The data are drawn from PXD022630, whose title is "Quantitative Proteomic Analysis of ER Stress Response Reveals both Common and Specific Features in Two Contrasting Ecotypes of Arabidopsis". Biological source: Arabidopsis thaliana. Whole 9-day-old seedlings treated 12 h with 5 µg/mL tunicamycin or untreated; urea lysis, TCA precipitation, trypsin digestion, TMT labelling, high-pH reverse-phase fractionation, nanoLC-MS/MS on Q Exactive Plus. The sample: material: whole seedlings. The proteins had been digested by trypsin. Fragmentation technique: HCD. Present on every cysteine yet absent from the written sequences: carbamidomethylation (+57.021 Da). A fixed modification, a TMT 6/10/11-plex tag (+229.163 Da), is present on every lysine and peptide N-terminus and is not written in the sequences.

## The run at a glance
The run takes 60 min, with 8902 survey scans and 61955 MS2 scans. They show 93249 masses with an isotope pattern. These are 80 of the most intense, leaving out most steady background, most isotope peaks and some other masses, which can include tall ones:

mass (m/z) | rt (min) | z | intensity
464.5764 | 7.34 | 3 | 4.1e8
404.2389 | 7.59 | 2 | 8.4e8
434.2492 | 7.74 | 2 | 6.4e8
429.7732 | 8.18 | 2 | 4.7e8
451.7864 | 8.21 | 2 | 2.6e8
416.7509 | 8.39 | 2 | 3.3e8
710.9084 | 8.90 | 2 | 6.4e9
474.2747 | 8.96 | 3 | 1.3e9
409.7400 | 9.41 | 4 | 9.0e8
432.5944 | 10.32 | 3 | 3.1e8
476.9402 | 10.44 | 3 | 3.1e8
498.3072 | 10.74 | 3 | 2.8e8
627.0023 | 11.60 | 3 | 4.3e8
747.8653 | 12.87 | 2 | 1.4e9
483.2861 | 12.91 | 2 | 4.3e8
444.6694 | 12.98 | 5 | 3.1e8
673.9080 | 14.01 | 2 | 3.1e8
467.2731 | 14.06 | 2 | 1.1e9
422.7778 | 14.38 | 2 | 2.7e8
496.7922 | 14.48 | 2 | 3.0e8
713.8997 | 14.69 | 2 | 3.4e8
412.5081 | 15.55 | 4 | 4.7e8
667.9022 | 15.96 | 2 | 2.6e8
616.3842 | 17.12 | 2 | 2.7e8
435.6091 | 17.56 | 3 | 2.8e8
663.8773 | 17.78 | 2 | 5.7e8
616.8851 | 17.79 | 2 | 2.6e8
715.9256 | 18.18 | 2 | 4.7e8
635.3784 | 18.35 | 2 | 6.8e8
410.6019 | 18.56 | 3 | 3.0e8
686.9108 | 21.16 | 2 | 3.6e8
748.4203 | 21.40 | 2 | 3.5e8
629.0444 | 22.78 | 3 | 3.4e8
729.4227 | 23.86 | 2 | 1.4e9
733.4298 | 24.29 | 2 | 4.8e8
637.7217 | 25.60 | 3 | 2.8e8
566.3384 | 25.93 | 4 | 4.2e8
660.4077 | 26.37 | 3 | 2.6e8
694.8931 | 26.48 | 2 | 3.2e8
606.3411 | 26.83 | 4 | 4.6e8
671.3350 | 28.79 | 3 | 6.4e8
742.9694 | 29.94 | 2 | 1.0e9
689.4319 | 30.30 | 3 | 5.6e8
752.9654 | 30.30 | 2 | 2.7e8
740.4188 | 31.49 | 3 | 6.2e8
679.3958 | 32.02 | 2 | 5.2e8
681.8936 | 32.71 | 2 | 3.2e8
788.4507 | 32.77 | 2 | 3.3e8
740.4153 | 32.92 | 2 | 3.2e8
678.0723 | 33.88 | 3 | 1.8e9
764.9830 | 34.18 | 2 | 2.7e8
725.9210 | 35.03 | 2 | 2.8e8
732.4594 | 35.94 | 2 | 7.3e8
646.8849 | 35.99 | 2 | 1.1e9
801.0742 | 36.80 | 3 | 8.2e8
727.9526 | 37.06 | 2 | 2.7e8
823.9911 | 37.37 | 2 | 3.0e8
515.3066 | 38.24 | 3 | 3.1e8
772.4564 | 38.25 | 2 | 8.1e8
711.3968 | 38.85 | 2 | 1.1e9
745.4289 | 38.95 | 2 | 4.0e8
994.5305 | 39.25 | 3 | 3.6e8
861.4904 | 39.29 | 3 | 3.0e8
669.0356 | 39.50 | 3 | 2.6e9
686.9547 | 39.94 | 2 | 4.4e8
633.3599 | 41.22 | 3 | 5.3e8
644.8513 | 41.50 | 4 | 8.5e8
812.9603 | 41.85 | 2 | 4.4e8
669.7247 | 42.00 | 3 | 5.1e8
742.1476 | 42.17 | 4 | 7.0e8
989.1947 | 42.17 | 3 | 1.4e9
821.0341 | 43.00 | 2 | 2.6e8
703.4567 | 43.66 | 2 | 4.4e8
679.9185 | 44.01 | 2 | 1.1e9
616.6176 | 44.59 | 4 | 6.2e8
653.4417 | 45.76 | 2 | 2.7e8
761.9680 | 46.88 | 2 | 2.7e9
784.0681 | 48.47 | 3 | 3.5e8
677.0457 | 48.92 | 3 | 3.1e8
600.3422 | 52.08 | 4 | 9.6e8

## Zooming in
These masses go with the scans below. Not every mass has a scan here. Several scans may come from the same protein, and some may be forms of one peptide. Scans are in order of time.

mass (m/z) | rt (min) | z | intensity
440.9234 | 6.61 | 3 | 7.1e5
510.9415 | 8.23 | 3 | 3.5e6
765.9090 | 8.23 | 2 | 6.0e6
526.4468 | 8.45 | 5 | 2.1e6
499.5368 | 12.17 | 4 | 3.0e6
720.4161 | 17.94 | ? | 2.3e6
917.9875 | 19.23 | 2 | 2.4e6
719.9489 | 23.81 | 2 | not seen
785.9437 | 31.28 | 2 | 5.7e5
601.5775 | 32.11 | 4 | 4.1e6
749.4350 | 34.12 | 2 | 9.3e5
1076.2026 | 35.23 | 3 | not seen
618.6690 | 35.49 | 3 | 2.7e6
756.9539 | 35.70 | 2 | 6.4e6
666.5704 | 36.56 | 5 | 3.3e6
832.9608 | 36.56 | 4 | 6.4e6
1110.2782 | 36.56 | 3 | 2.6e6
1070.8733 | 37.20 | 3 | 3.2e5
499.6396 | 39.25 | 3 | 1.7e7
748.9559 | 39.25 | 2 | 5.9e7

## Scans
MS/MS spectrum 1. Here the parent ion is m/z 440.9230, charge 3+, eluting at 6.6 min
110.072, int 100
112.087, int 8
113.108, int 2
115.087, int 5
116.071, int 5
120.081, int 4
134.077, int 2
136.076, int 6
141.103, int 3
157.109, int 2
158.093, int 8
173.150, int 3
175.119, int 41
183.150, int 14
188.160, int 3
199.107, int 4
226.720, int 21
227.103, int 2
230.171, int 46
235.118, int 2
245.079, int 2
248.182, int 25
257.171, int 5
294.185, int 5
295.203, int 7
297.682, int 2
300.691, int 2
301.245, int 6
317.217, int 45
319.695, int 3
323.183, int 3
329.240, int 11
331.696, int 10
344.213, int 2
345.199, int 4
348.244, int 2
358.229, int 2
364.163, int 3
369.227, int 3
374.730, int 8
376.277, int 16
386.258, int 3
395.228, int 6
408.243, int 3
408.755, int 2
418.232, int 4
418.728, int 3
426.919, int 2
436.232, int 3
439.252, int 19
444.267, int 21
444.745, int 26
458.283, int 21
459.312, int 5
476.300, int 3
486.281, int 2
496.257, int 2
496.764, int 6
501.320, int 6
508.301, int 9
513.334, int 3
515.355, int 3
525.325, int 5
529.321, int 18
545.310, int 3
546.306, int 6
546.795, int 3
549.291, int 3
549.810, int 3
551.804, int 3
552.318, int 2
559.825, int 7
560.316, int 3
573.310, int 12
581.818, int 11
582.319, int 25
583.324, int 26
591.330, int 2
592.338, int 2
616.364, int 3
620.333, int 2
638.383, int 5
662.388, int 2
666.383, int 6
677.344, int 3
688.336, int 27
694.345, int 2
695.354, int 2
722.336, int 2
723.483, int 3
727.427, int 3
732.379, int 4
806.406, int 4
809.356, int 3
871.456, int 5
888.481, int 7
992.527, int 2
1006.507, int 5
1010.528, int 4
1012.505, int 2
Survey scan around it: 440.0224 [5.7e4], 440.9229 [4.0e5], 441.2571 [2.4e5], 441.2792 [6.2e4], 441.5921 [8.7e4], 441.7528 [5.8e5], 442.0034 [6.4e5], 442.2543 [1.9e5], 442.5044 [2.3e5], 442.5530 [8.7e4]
Top candidate: VDEDTKR
Confidence in the match: moderate, 70%
Alternatives: none found
Protein: Extradiol ring-cleavage dioxygenase (LIGB, Q949R4), if the peptide is right
Ion assignments:
175.119	y1
317.217	y3(2+)
374.730	y4(2+)
439.252	y5(2+)
992.527	y6
496.764	y6(2+)
329.240	b1
444.267	b2
573.310	b3
688.336	b4
157.109	y1-H2O
158.093	y1-NH3
515.355	y2-NH3
301.245	a1
545.310	a3
112.087	imm. R-NH3
230.171	whole tag
Probable co-eluting peptide: VEAHPIPEHPRPR (4+), giving b2 458.283, y4 525.325, b3 529.321, y5 662.388, b4 666.383, y7 888.481

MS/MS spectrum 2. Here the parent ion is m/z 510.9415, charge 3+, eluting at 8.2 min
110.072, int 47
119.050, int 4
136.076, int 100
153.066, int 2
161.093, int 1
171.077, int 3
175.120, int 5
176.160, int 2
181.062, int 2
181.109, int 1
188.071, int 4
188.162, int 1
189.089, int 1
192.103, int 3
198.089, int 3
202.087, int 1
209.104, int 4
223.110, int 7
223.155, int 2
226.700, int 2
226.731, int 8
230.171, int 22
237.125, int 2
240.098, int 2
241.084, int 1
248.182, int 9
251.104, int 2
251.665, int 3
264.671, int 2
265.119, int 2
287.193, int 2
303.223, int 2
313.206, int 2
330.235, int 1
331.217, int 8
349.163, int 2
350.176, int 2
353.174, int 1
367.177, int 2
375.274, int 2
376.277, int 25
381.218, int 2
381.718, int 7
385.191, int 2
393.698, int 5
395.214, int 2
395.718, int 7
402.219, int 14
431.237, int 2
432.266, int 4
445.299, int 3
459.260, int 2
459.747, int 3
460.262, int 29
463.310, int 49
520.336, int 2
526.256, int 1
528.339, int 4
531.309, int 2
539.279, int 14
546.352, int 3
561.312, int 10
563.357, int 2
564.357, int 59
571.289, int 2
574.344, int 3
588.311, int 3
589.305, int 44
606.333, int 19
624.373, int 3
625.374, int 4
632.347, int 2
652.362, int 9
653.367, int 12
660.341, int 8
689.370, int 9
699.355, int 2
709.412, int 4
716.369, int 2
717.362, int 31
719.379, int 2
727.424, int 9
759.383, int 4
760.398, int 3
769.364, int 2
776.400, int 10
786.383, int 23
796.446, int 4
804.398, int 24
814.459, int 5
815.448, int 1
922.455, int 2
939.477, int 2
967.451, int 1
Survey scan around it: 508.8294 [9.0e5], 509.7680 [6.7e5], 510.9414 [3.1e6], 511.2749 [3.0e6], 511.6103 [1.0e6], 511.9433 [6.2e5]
Top candidate: TEEQSYTSK
Confidence in the match: high, 90%
Alternatives: none found
Protein: Maltase (AT9943_LOCUS18913, A0A7G2FDZ4)
Ion assignments:
376.277	y1
463.310	y2
564.357	y3
727.424	y4
814.459	y5
331.217	b1
460.262	b2
589.305	b3
717.362	b4
804.398	b5
967.451	b6
445.299	y2-H2O
223.155	y2-H2O(2+)
546.352	y3-H2O
709.412	y4-H2O
796.446	y5-H2O
571.289	b3-H2O
699.355	b4-H2O
786.383	b5-H2O
303.223	a1
432.266	a2
561.312	a3
689.370	a4
776.400	a5
939.477	a6
161.093	int(TS-CO)
171.077	int(TS-H2O)
189.089	int(TS)
223.110	int(SY-CO)
237.125	int(YT-CO)
251.104	int(SY)
265.119	int(YT)
136.076	imm. Y
230.171	whole tag
815.448	y5 isotope

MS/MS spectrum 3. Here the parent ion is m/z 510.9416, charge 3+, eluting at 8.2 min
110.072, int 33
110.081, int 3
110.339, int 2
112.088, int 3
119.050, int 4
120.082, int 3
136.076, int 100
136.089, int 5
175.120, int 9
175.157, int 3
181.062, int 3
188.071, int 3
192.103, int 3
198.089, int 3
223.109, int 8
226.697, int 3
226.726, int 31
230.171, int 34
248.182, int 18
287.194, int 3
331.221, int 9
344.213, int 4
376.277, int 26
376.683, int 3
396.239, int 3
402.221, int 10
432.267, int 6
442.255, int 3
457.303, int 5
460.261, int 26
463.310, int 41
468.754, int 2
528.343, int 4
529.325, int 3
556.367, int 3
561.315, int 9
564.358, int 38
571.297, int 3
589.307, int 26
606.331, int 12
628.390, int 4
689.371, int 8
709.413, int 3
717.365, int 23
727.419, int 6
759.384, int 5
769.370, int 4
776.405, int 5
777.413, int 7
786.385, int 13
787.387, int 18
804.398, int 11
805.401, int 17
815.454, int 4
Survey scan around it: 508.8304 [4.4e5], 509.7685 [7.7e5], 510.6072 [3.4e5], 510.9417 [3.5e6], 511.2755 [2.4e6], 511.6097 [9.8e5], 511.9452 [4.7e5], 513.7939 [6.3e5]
The same precursor as scan 2 and at about the same time. The peaks in common include that scan's b2, b3, b4, b5, y1, y2, y3 and y4.
Top candidate: TEEQSYTSK
Confidence in the match: high, 90%
Alternatives: none found
Protein: Maltase (AT9943_LOCUS18913, A0A7G2FDZ4)
Ion assignments:
376.277	y1
463.310	y2
564.358	y3
727.419	y4
331.221	b1
460.261	b2
589.307	b3
717.365	b4
804.398	b5
709.413	y4-H2O
442.255	b2-H2O
571.297	b3-H2O
786.385	b5-H2O
432.267	a2
561.315	a3
689.371	a4
776.405	a5
136.076	imm. Y
230.171	whole tag

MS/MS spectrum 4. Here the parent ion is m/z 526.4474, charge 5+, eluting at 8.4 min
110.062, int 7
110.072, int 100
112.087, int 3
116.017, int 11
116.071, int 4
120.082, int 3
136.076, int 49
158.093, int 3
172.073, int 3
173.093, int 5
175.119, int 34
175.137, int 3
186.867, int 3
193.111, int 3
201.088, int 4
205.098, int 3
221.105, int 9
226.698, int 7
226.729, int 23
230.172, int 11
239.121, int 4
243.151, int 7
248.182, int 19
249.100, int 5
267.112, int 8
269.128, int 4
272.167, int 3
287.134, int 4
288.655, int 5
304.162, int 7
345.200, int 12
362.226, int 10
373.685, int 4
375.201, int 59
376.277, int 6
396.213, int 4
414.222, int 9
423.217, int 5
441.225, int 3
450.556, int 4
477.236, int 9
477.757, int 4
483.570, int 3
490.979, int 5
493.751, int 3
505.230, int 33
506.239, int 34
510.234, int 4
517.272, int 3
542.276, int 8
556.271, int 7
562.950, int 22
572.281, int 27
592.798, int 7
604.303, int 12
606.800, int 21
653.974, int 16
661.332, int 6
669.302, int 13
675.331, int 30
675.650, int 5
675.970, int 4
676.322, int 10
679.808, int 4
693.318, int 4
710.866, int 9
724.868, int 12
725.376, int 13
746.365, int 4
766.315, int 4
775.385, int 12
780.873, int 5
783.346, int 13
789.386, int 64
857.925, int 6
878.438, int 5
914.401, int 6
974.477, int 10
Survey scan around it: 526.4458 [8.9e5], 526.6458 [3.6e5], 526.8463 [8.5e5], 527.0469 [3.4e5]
Top candidate: DCVPPREEHVEHMNYMAER
Confidence in the match: very high, 99%
Alternatives: none found
Protein: Glutathione S-transferase U5 (GSTU5, P46421)
Ion assignments:
175.119	y1
304.162	y2
375.201	y3
506.239	y4
669.302	y5
783.346	y6
914.401	y7
675.650	y16(3+)
345.200	b1
505.230	b2
604.303	b3
477.757	b6(2+)
542.276	b7(2+)
606.800	b8(2+)
675.331	b9(2+)
450.556	b9(3+)
724.868	b10(2+)
483.570	b10(3+)
789.386	b11(2+)
857.925	b12(2+)
572.281	b12(3+)
653.974	b14(3+)
158.093	y1-NH3
287.134	y2-NH3
766.315	y6-NH3
780.873	b11-NH3(2+)
477.236	a2
173.093	int(AE-CO)
201.088	int(AE)
249.100	int(EH-H2O)
267.112	int(EH)
746.365	int(PPREEH)
110.072	imm. H
112.087	imm. R-NH3
136.076	imm. Y
230.172	whole tag
725.376	b10(2+) isotope

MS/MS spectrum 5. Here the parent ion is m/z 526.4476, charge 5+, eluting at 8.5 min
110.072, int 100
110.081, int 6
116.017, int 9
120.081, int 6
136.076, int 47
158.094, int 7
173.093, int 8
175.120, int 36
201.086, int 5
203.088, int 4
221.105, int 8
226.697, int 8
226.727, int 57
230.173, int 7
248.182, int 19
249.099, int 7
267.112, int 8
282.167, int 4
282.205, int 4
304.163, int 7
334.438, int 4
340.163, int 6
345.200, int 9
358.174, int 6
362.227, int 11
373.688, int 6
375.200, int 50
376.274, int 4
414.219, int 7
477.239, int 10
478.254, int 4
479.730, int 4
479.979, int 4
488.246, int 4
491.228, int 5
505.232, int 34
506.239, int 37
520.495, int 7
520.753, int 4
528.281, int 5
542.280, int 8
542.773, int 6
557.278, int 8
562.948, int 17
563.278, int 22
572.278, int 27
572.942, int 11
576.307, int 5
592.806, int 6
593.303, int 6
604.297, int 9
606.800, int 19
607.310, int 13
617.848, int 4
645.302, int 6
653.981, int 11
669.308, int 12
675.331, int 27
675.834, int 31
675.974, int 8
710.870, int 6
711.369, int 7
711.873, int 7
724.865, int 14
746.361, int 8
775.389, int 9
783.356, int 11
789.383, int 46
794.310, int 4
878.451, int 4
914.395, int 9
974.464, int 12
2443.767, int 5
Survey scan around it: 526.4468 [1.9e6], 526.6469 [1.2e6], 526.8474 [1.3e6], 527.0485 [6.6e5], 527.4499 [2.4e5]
The same precursor as scan 4 and at about the same time. Shared peaks include scan 4's b14(3+), y1, y2, y3, y4, y5, y6 and y7.
Top candidate: DCVPPREEHVEHMNYMAER
Confidence in the match: very high, 99%
Alternatives: none found
Protein: Glutathione S-transferase U5 (GSTU5, P46421)
Ion assignments:
175.120	y1
304.163	y2
375.200	y3
506.239	y4
669.308	y5
783.356	y6
914.395	y7
345.200	b1
505.232	b2
604.297	b3
542.280	b7(2+)
606.800	b8(2+)
675.331	b9(2+)
724.865	b10(2+)
789.383	b11(2+)
572.278	b12(3+)
653.981	b14(3+)
158.094	y1-NH3
358.174	y3-NH3
477.239	a2
576.307	a3
173.093	int(AE-CO)
201.086	int(AE)
203.088	int(MA)
249.099	int(EH-H2O)
267.112	int(EH)
746.361	int(PPREEH)
110.072	imm. H
136.076	imm. Y
230.173	whole tag
542.773	b7(2+) isotope
607.310	b8(2+) isotope
675.834	b9(2+) isotope

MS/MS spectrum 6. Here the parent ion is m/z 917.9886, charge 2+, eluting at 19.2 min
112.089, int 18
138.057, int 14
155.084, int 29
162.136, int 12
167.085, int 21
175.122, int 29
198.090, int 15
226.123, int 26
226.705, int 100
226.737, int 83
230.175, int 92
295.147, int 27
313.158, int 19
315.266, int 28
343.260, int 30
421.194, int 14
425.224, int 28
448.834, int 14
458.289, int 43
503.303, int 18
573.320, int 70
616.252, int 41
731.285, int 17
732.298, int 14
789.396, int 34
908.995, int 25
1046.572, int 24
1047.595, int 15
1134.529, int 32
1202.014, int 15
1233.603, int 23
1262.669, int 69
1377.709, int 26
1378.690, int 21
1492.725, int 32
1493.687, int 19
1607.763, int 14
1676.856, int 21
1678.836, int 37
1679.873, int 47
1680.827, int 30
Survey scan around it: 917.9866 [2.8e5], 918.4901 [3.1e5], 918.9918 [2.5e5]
Top candidate: IDDSESGSNVVALGSR
Confidence in the match: very high, 99%
Alternatives: none found
Protein: SufE-like protein 1, chloroplastic/mitochondrial (SUFE1, Q84W65)
Ion assignments:
175.122	y1
503.303	y5
1046.572	y11
1262.669	y13
1492.725	y15
343.260	b1
458.289	b2
573.320	b3
789.396	b5
1134.529	b9
1233.603	b10
315.266	a1
908.995	p-H2O(2+)
112.089	imm. R-NH3
230.175	whole tag

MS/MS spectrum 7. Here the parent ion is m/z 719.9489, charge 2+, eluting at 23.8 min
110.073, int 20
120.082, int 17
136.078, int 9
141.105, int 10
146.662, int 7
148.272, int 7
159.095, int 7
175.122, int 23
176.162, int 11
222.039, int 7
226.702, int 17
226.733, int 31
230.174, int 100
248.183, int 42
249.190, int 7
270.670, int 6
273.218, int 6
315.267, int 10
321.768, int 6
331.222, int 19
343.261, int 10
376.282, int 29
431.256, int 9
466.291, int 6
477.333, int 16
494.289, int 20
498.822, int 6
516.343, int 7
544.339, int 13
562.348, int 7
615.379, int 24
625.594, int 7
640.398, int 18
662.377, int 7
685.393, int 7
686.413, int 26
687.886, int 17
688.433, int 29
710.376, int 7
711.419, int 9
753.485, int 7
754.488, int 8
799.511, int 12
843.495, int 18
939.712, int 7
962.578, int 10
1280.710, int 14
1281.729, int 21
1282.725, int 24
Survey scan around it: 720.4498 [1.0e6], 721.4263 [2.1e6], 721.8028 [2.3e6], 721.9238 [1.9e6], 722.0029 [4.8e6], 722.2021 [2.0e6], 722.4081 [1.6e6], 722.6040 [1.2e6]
Top candidate: SNLAAIYTK
Confidence in the match: very high, 99%
Alternatives: none found
Protein: Pentatricopeptide repeat-containing protein At1g02370, mitochondrial (At1g02370, Q9FZ24)
Ion assignments:
376.282	y1
477.333	y2
640.398	y3
753.485	y4
431.256	b2
544.339	b3
615.379	b4
686.413	b5
799.511	b6
962.578	b7
516.343	a3
136.078	imm. Y
230.174	whole tag

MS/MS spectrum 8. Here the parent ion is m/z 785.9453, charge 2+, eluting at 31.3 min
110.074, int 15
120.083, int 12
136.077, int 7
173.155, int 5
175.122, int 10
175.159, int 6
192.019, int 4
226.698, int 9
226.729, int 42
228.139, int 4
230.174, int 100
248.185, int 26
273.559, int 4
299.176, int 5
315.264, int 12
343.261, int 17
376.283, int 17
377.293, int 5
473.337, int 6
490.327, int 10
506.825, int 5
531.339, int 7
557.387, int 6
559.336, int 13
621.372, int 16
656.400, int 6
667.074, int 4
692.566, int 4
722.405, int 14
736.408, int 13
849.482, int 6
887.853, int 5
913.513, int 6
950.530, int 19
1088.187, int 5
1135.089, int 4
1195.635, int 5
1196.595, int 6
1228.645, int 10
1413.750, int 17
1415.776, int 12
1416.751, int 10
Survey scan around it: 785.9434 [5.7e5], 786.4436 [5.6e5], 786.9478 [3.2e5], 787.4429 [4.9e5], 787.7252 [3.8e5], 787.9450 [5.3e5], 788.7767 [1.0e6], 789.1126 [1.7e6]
Top candidate: ISEYLDMNK
Confidence in the match: very high, 99%
Alternatives: none found
Protein: Protein VACUOLELESS1 (AXX17_At2g34860, A0A178VQK7)
Ion assignments:
376.283	y1
490.327	y2
621.372	y3
736.408	y4
849.482	y5
1228.645	y8
343.261	b1
559.336	b3
722.405	b4
950.530	b6
1195.635	b8
315.264	a1
531.339	a3
136.077	imm. Y
230.174	whole tag
377.293	y1 isotope

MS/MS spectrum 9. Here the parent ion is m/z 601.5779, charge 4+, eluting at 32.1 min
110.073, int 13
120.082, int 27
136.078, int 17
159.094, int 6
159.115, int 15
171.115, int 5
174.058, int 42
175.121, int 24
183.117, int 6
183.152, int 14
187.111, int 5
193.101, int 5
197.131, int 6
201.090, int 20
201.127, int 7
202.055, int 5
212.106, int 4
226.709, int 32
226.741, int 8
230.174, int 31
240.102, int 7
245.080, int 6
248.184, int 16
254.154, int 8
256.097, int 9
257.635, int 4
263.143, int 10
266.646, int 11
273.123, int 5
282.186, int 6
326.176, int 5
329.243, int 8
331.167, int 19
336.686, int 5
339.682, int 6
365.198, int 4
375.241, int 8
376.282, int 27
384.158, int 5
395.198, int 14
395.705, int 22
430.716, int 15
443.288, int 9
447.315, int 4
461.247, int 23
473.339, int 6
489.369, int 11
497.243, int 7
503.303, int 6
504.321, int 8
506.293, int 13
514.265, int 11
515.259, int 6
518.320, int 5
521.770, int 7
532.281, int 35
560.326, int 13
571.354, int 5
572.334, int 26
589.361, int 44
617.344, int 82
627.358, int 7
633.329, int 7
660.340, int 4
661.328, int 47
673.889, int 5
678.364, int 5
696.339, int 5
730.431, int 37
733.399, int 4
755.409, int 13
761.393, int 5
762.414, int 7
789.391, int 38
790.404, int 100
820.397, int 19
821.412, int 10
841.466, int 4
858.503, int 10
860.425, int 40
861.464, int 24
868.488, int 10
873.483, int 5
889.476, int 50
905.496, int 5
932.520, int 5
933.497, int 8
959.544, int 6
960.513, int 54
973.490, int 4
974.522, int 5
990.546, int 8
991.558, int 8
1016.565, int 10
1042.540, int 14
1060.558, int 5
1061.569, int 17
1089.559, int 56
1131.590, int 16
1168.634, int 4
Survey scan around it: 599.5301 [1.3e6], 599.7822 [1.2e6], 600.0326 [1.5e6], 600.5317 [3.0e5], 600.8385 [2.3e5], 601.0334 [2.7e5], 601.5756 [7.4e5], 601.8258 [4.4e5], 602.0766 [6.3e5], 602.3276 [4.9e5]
Top candidate: ACAEQALSVLN(deam)GTQLGGQSIR
Confidence in the match: high, 90%
Alternatives: none found
Protein: Polyadenylate-binding protein RBP45C (RBP45C, Q93W34)
Ion assignments:
175.121	y1
375.241	y3
503.303	y4
560.326	y5
617.344	y6
730.431	y7
858.503	y8
959.544	y9
1016.565	y10
1131.590	y11
461.247	b2
532.281	b3
661.328	b4
789.391	b5
860.425	b6
1060.558	b8
841.466	y8-NH3
514.265	b3-H2O
1042.540	b8-H2O
633.329	a4
761.393	a5
273.123	int(GQS)
230.174	whole tag

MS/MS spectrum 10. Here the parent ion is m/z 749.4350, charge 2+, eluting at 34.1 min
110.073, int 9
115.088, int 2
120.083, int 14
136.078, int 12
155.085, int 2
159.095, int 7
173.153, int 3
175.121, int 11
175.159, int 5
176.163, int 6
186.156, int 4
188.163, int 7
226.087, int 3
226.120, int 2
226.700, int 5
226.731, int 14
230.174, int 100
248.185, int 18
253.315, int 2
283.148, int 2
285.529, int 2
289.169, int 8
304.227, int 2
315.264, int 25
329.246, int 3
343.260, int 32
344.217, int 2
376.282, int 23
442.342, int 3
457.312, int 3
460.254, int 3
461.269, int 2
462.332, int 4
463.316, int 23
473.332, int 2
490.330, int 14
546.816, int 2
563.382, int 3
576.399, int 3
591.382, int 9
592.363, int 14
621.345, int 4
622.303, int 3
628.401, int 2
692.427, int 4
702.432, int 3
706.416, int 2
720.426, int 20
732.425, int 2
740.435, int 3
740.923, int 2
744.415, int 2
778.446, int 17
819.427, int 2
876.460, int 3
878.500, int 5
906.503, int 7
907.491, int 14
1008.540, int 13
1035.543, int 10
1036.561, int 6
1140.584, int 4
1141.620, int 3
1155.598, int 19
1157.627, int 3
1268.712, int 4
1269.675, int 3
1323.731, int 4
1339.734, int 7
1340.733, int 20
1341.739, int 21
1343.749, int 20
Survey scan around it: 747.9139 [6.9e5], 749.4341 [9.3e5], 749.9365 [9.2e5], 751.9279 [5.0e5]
Top candidate: IFTEWESK
Confidence in the match: very high, 99%
Alternatives: none found
Protein: Pentatricopeptide repeat-containing protein At1g02370, mitochondrial (At1g02370, Q9FZ24)
Ion assignments:
376.282	y1
463.316	y2
592.363	y3
778.446	y4
907.491	y5
1008.540	y6
1155.598	y7
343.260	b1
490.330	b2
591.382	b3
720.426	b4
906.503	b5
1035.543	b6
315.264	a1
462.332	a2
563.382	a3
692.427	a4
740.435	p-H2O(2+)
740.923	p-NH3(2+)
120.083	imm. F
159.095	imm. W
230.174	whole tag
1036.561	b6 isotope

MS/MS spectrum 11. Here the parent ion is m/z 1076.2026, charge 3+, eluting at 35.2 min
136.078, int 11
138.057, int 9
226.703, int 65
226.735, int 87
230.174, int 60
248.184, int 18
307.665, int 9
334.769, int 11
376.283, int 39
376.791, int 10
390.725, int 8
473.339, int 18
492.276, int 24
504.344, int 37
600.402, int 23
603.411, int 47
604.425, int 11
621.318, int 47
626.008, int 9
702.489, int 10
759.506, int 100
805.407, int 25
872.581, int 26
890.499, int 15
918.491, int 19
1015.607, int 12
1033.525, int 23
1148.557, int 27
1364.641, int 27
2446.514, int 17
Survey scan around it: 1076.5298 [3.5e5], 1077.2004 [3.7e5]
Top candidate: FDEPSIDDSEM(ox)QNDDSGNLIGVVQK
Confidence in the match: very high, 99%
Alternatives: none found
Protein: Protein VACUOLELESS1 (AXX17_At2g34860, A0A178VQK7)
Ion assignments:
376.283	y1
504.344	y2
603.411	y3
702.489	y4
759.506	y5
872.581	y6
492.276	b2
621.318	b3
805.407	b5
918.491	b6
1033.525	b7
1148.557	b8
1364.641	b10
890.499	a6
230.174	whole tag
604.425	y3 isotope

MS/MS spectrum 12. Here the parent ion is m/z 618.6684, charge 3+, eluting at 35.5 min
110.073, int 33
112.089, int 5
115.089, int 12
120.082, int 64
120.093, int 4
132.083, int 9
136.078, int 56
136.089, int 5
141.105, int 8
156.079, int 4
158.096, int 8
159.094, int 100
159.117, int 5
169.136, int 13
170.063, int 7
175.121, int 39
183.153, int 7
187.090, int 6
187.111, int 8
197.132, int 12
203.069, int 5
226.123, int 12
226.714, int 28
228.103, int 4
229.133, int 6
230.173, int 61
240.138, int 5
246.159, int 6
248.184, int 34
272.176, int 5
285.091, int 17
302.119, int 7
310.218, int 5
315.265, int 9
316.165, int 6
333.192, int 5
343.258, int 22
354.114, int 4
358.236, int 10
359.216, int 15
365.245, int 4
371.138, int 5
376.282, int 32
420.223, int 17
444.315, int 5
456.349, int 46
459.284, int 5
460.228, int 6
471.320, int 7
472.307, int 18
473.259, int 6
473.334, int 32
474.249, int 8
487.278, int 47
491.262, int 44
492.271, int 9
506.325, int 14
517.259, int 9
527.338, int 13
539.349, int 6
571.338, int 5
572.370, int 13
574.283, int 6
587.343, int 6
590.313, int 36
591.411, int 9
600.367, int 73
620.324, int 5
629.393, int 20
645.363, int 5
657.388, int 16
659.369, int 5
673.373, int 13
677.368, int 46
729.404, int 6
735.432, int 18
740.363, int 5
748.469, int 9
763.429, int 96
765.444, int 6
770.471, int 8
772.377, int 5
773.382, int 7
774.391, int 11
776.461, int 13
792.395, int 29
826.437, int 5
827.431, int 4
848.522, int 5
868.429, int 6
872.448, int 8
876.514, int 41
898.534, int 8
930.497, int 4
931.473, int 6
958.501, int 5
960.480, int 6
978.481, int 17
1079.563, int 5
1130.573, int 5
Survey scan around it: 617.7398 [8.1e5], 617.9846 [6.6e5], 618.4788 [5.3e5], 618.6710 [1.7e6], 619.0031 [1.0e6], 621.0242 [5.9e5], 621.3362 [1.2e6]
Top candidate: QELYLWDSVASSAR
Confidence in the match: very high, 99%
Alternatives: none found
Protein: Maltase (AT9943_LOCUS18913, A0A7G2FDZ4)
Ion assignments:
175.121	y1
246.159	y2
333.192	y3
420.223	y4
491.262	y5
677.368	y7
792.395	y8
978.481	y9
358.236	b1
487.278	b2
600.367	b3
763.429	b4
876.514	b5
158.096	y1-NH3
229.133	y2-NH3
316.165	y3-NH3
774.391	y8-H2O
740.363	y13-NH3(2+)
459.284	a2
572.370	a3
735.432	a4
848.522	a5
159.117	int(SV-CO)
187.111	int(SV)
203.069	int(DS)
302.119	int(WD)
112.089	imm. R-NH3
136.078	imm. Y
159.094	imm. W
230.173	whole tag
492.271	y5 isotope

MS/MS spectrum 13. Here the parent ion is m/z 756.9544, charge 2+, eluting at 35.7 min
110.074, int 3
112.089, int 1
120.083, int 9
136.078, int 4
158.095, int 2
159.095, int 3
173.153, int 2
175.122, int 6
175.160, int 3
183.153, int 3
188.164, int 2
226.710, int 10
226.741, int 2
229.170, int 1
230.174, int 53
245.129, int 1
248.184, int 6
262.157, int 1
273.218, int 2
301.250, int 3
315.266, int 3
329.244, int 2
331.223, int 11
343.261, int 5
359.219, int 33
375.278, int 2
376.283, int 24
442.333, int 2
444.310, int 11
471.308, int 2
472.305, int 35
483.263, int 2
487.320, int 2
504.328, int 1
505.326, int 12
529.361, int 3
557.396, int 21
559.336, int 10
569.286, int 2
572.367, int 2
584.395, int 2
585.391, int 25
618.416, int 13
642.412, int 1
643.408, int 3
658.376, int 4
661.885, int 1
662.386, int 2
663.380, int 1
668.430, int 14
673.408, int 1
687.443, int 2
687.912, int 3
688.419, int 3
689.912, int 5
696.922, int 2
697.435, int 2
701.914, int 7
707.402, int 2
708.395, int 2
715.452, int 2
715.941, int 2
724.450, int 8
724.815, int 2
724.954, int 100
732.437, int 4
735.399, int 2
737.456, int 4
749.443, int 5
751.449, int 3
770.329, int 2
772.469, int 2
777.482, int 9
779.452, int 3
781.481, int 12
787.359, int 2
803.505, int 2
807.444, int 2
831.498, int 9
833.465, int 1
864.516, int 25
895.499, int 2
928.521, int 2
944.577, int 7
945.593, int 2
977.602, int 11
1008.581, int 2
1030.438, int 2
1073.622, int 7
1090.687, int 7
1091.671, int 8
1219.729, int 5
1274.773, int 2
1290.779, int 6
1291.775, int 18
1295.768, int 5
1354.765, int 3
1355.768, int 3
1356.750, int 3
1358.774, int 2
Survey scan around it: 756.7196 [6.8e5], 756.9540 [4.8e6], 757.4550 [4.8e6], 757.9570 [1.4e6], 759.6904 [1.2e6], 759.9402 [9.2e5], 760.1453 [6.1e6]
Top candidate: ELIM(ox)YLEK
Confidence in the match: very high, 99%
Alternatives: none found
Protein: Glutathione S-transferase U5 (GSTU5, P46421)
Ion assignments:
376.283	y1
505.326	y2
618.416	y3
781.481	y4
928.521	y5
359.219	b1
472.305	b2
585.391	b3
732.437	b4
895.499	b5
1008.581	b6
487.320	y2-H2O
864.516	y5-CH4SO
977.602	y6-CH4SO
1090.687	y7-CH4SO
668.430	b4-CH4SO
831.498	b5-CH4SO
944.577	b6-CH4SO
1073.622	b7-CH4SO
331.223	a1
444.310	a2
557.396	a3
724.954	p-CH4SO(2+)
136.078	imm. Y
230.174	whole tag
945.593	b6-CH4SO isotope

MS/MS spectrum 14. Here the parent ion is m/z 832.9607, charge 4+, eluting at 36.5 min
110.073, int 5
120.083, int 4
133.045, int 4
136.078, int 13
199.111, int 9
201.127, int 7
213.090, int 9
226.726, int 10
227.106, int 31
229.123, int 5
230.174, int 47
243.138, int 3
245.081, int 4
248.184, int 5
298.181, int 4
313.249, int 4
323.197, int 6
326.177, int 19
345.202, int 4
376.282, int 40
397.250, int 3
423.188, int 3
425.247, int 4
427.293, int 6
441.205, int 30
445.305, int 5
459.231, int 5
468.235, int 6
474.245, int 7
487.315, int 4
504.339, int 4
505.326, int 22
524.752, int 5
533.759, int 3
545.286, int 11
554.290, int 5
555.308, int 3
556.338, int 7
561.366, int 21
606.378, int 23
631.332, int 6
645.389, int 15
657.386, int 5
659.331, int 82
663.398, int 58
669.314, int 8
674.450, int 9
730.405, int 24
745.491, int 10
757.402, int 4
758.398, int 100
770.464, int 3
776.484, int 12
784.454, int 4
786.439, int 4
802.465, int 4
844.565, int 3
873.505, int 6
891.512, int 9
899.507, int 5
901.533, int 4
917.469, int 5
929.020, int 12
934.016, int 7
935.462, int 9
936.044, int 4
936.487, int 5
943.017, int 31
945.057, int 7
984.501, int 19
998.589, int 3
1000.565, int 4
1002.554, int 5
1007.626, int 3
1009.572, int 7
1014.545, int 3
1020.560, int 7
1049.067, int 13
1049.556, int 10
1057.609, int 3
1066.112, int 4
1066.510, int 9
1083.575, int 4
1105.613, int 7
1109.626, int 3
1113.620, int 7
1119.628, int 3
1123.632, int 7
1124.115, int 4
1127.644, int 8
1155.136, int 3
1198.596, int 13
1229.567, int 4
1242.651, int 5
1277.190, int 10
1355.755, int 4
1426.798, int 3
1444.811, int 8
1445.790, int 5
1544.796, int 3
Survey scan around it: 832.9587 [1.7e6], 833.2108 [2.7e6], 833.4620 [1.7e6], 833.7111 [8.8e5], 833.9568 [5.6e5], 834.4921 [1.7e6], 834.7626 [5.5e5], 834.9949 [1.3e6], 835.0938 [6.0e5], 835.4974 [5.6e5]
Top candidate: DEANVPEVDLESKPDLVEDLGTEK
Confidence in the match: very high, 99%
Alternatives: none found
Protein: SufE-like protein 1, chloroplastic/mitochondrial (SUFE1, Q84W65)
Ion assignments:
376.282	y1
505.326	y2
606.378	y3
663.398	y4
776.484	y5
891.512	y6
1020.560	y7
1119.628	y8
1444.811	y11
901.533	y12(2+)
945.057	y13(2+)
1009.572	y14(2+)
1066.112	y15(2+)
1123.632	y16(2+)
345.202	b1
474.245	b2
545.286	b3
659.331	b4
758.398	b5
984.501	b7
1083.575	b8
1198.596	b9
943.017	b13(2+)
1049.067	b15(2+)
1105.613	b16(2+)
1155.136	b17(2+)
487.315	y2-H2O
645.389	y4-H2O
323.197	y4-H2O(2+)
873.505	y6-H2O
1002.554	y7-H2O
1426.798	y11-H2O
936.044	y13-H2O(2+)
1000.565	y14-H2O(2+)
1057.609	y15-NH3(2+)
934.016	b13-H2O(2+)
631.332	a4
730.405	a5
199.111	int(PE-CO)
201.127	int(EV-CO)
213.090	int(PD)
227.106	int(PE)
229.123	int(EV)
243.138	int(LE)
245.081	int(ED)
326.177	int(VPE)
425.247	int(VPEV)
427.293	int(SK-H2O)
441.205	int(PEVD)
445.305	int(SK)
554.290	int(PEVDL)
657.386	int(SKPD)
669.314	int(PDLVED)
230.174	whole tag
1049.556	b15(2+) isotope

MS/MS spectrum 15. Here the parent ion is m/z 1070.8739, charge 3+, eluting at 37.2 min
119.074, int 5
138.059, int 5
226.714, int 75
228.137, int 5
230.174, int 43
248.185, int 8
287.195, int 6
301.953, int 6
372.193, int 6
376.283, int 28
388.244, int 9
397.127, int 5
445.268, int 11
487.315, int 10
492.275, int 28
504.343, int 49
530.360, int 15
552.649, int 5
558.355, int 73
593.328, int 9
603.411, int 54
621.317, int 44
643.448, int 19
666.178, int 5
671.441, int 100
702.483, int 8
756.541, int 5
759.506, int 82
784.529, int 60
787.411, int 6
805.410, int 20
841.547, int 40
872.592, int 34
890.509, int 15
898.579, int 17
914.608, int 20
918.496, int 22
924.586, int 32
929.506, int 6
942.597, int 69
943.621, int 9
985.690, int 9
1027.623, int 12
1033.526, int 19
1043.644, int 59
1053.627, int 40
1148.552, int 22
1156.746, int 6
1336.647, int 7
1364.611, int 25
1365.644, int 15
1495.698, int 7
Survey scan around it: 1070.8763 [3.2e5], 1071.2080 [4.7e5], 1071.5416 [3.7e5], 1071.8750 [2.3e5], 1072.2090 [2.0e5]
Compared with scan 11, this peptide measures about 15.99 Da lighter. Recurring here: that scan's b7, b8, y1, y2, y3, y4, y5 and y6.
Top candidate: FDEPSIDDSEMQNDDSGNLIGVVQK
Confidence in the match: very high, 99%
Alternatives: none found
Protein: Protein VACUOLELESS1 (AXX17_At2g34860, A0A178VQK7)
Ion assignments:
376.283	y1
504.343	y2
603.411	y3
702.483	y4
759.506	y5
872.592	y6
985.690	y7
1156.746	y9
492.275	b2
621.317	b3
805.410	b5
918.496	b6
1033.526	b7
1148.552	b8
487.315	y2-NH3
593.328	a3
890.509	a6
372.193	int(SGNL)
230.174	whole tag

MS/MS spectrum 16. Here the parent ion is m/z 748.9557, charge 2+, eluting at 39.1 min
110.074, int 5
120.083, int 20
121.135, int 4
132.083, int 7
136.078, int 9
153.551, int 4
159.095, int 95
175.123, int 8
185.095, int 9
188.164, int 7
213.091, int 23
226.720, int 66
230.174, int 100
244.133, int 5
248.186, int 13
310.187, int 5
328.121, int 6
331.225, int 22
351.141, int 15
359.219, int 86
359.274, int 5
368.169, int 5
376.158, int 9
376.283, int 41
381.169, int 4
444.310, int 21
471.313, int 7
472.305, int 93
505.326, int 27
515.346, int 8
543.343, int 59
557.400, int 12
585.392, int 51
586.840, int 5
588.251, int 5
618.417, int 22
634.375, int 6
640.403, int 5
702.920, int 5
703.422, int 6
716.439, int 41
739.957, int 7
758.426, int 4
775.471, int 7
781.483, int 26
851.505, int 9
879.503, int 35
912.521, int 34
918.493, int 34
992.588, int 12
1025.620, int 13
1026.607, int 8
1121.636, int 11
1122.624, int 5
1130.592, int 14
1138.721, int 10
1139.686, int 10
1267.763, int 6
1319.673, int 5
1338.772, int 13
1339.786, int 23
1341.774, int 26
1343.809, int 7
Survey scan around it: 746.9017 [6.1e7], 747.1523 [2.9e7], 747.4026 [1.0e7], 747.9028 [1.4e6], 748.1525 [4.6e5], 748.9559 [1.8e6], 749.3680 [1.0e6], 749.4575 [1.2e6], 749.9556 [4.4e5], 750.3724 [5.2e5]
Relative to scan 13, the neutral mass is about 16.00 Da lighter. Recurring here: scan 13's b1, b2, b3, y1, y2, y3 and y4. Moved by the same mass: scan 13's b4 to 716.439, b5 to 879.503, b6 to 992.588, y5 to 912.521.
Top candidate: ELIMYLEK
Confidence in the match: very high, 99%
Alternatives: none found
Protein: Glutathione S-transferase U5 (GSTU5, P46421)
Ion assignments:
376.283	y1
505.326	y2
618.417	y3
781.483	y4
912.521	y5
1025.620	y6
359.219	b1
472.305	b2
585.392	b3
716.439	b4
879.503	b5
992.588	b6
1121.636	b7
331.225	a1
444.310	a2
557.400	a3
851.505	a5
739.957	p-H2O(2+)
136.078	imm. Y
230.174	whole tag
1026.607	y6 isotope
1122.624	b7 isotope

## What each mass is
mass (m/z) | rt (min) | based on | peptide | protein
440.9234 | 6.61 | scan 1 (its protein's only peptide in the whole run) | VDEDTKR (uncertain) | LIGB, if the peptide is right (rests on one peptide)
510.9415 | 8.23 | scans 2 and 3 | TEEQSYTSK | Maltase (A0A7G2FDZ4)
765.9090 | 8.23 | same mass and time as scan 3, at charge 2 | TEEQSYTSK | Maltase (A0A7G2FDZ4)
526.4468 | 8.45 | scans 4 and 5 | DCVPPREEHVEHMNYMAER | GSTU5
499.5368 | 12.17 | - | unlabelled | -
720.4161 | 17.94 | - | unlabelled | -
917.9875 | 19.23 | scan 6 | IDDSESGSNVVALGSR | SUFE1
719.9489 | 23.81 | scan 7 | SNLAAIYTK | At1g02370
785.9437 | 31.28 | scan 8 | ISEYLDMNK | Protein VACUOLELESS1 (A0A178VQK7)
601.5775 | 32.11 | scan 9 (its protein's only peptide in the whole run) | ACAEQALSVLN(deam)GTQLGGQSIR | RBP45C (rests on one peptide)
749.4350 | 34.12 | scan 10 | IFTEWESK | At1g02370
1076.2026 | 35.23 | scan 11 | FDEPSIDDSEM(ox)QNDDSGNLIGVVQK | Protein VACUOLELESS1 (A0A178VQK7)
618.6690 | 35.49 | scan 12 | QELYLWDSVASSAR | Maltase (A0A7G2FDZ4)
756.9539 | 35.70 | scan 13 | ELIM(ox)YLEK | GSTU5
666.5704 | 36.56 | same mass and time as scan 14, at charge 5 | DEANVPEVDLESKPDLVEDLGTEK | SUFE1
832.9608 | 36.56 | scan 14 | DEANVPEVDLESKPDLVEDLGTEK | SUFE1
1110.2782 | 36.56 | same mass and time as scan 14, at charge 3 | DEANVPEVDLESKPDLVEDLGTEK | SUFE1
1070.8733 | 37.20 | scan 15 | FDEPSIDDSEMQNDDSGNLIGVVQK | Protein VACUOLELESS1 (A0A178VQK7)
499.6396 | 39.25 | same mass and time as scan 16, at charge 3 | ELIMYLEK | GSTU5
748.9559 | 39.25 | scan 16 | ELIMYLEK | GSTU5

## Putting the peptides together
- Scans 2, 3 and 12: 2 peptides of Maltase (AT9943_LOCUS18913, A0A7G2FDZ4). These scans cover residues 156-164 and 1046-1059 of its 1324 residues.
- Scans 4, 5, 13 and 16: 2 peptides of Glutathione S-transferase U5 (GSTU5, P46421). These scans cover residues 132-139 and 202-220 of its 224 residues.
- Scans 6 and 14: 2 peptides of SufE-like protein 1, chloroplastic/mitochondrial (SUFE1, Q84W65). These scans cover residues 242-281 of its 371 residues.
- Scans 7 and 10: 2 peptides of Pentatricopeptide repeat-containing protein At1g02370, mitochondrial (At1g02370, Q9FZ24). These scans cover residues 282-290 and 370-377 of its 537 residues.
- Scans 8, 11 and 15: 2 peptides of Protein VACUOLELESS1 (AXX17_At2g34860, A0A178VQK7). These scans cover residues 221-245 and 483-491 of its 858 residues.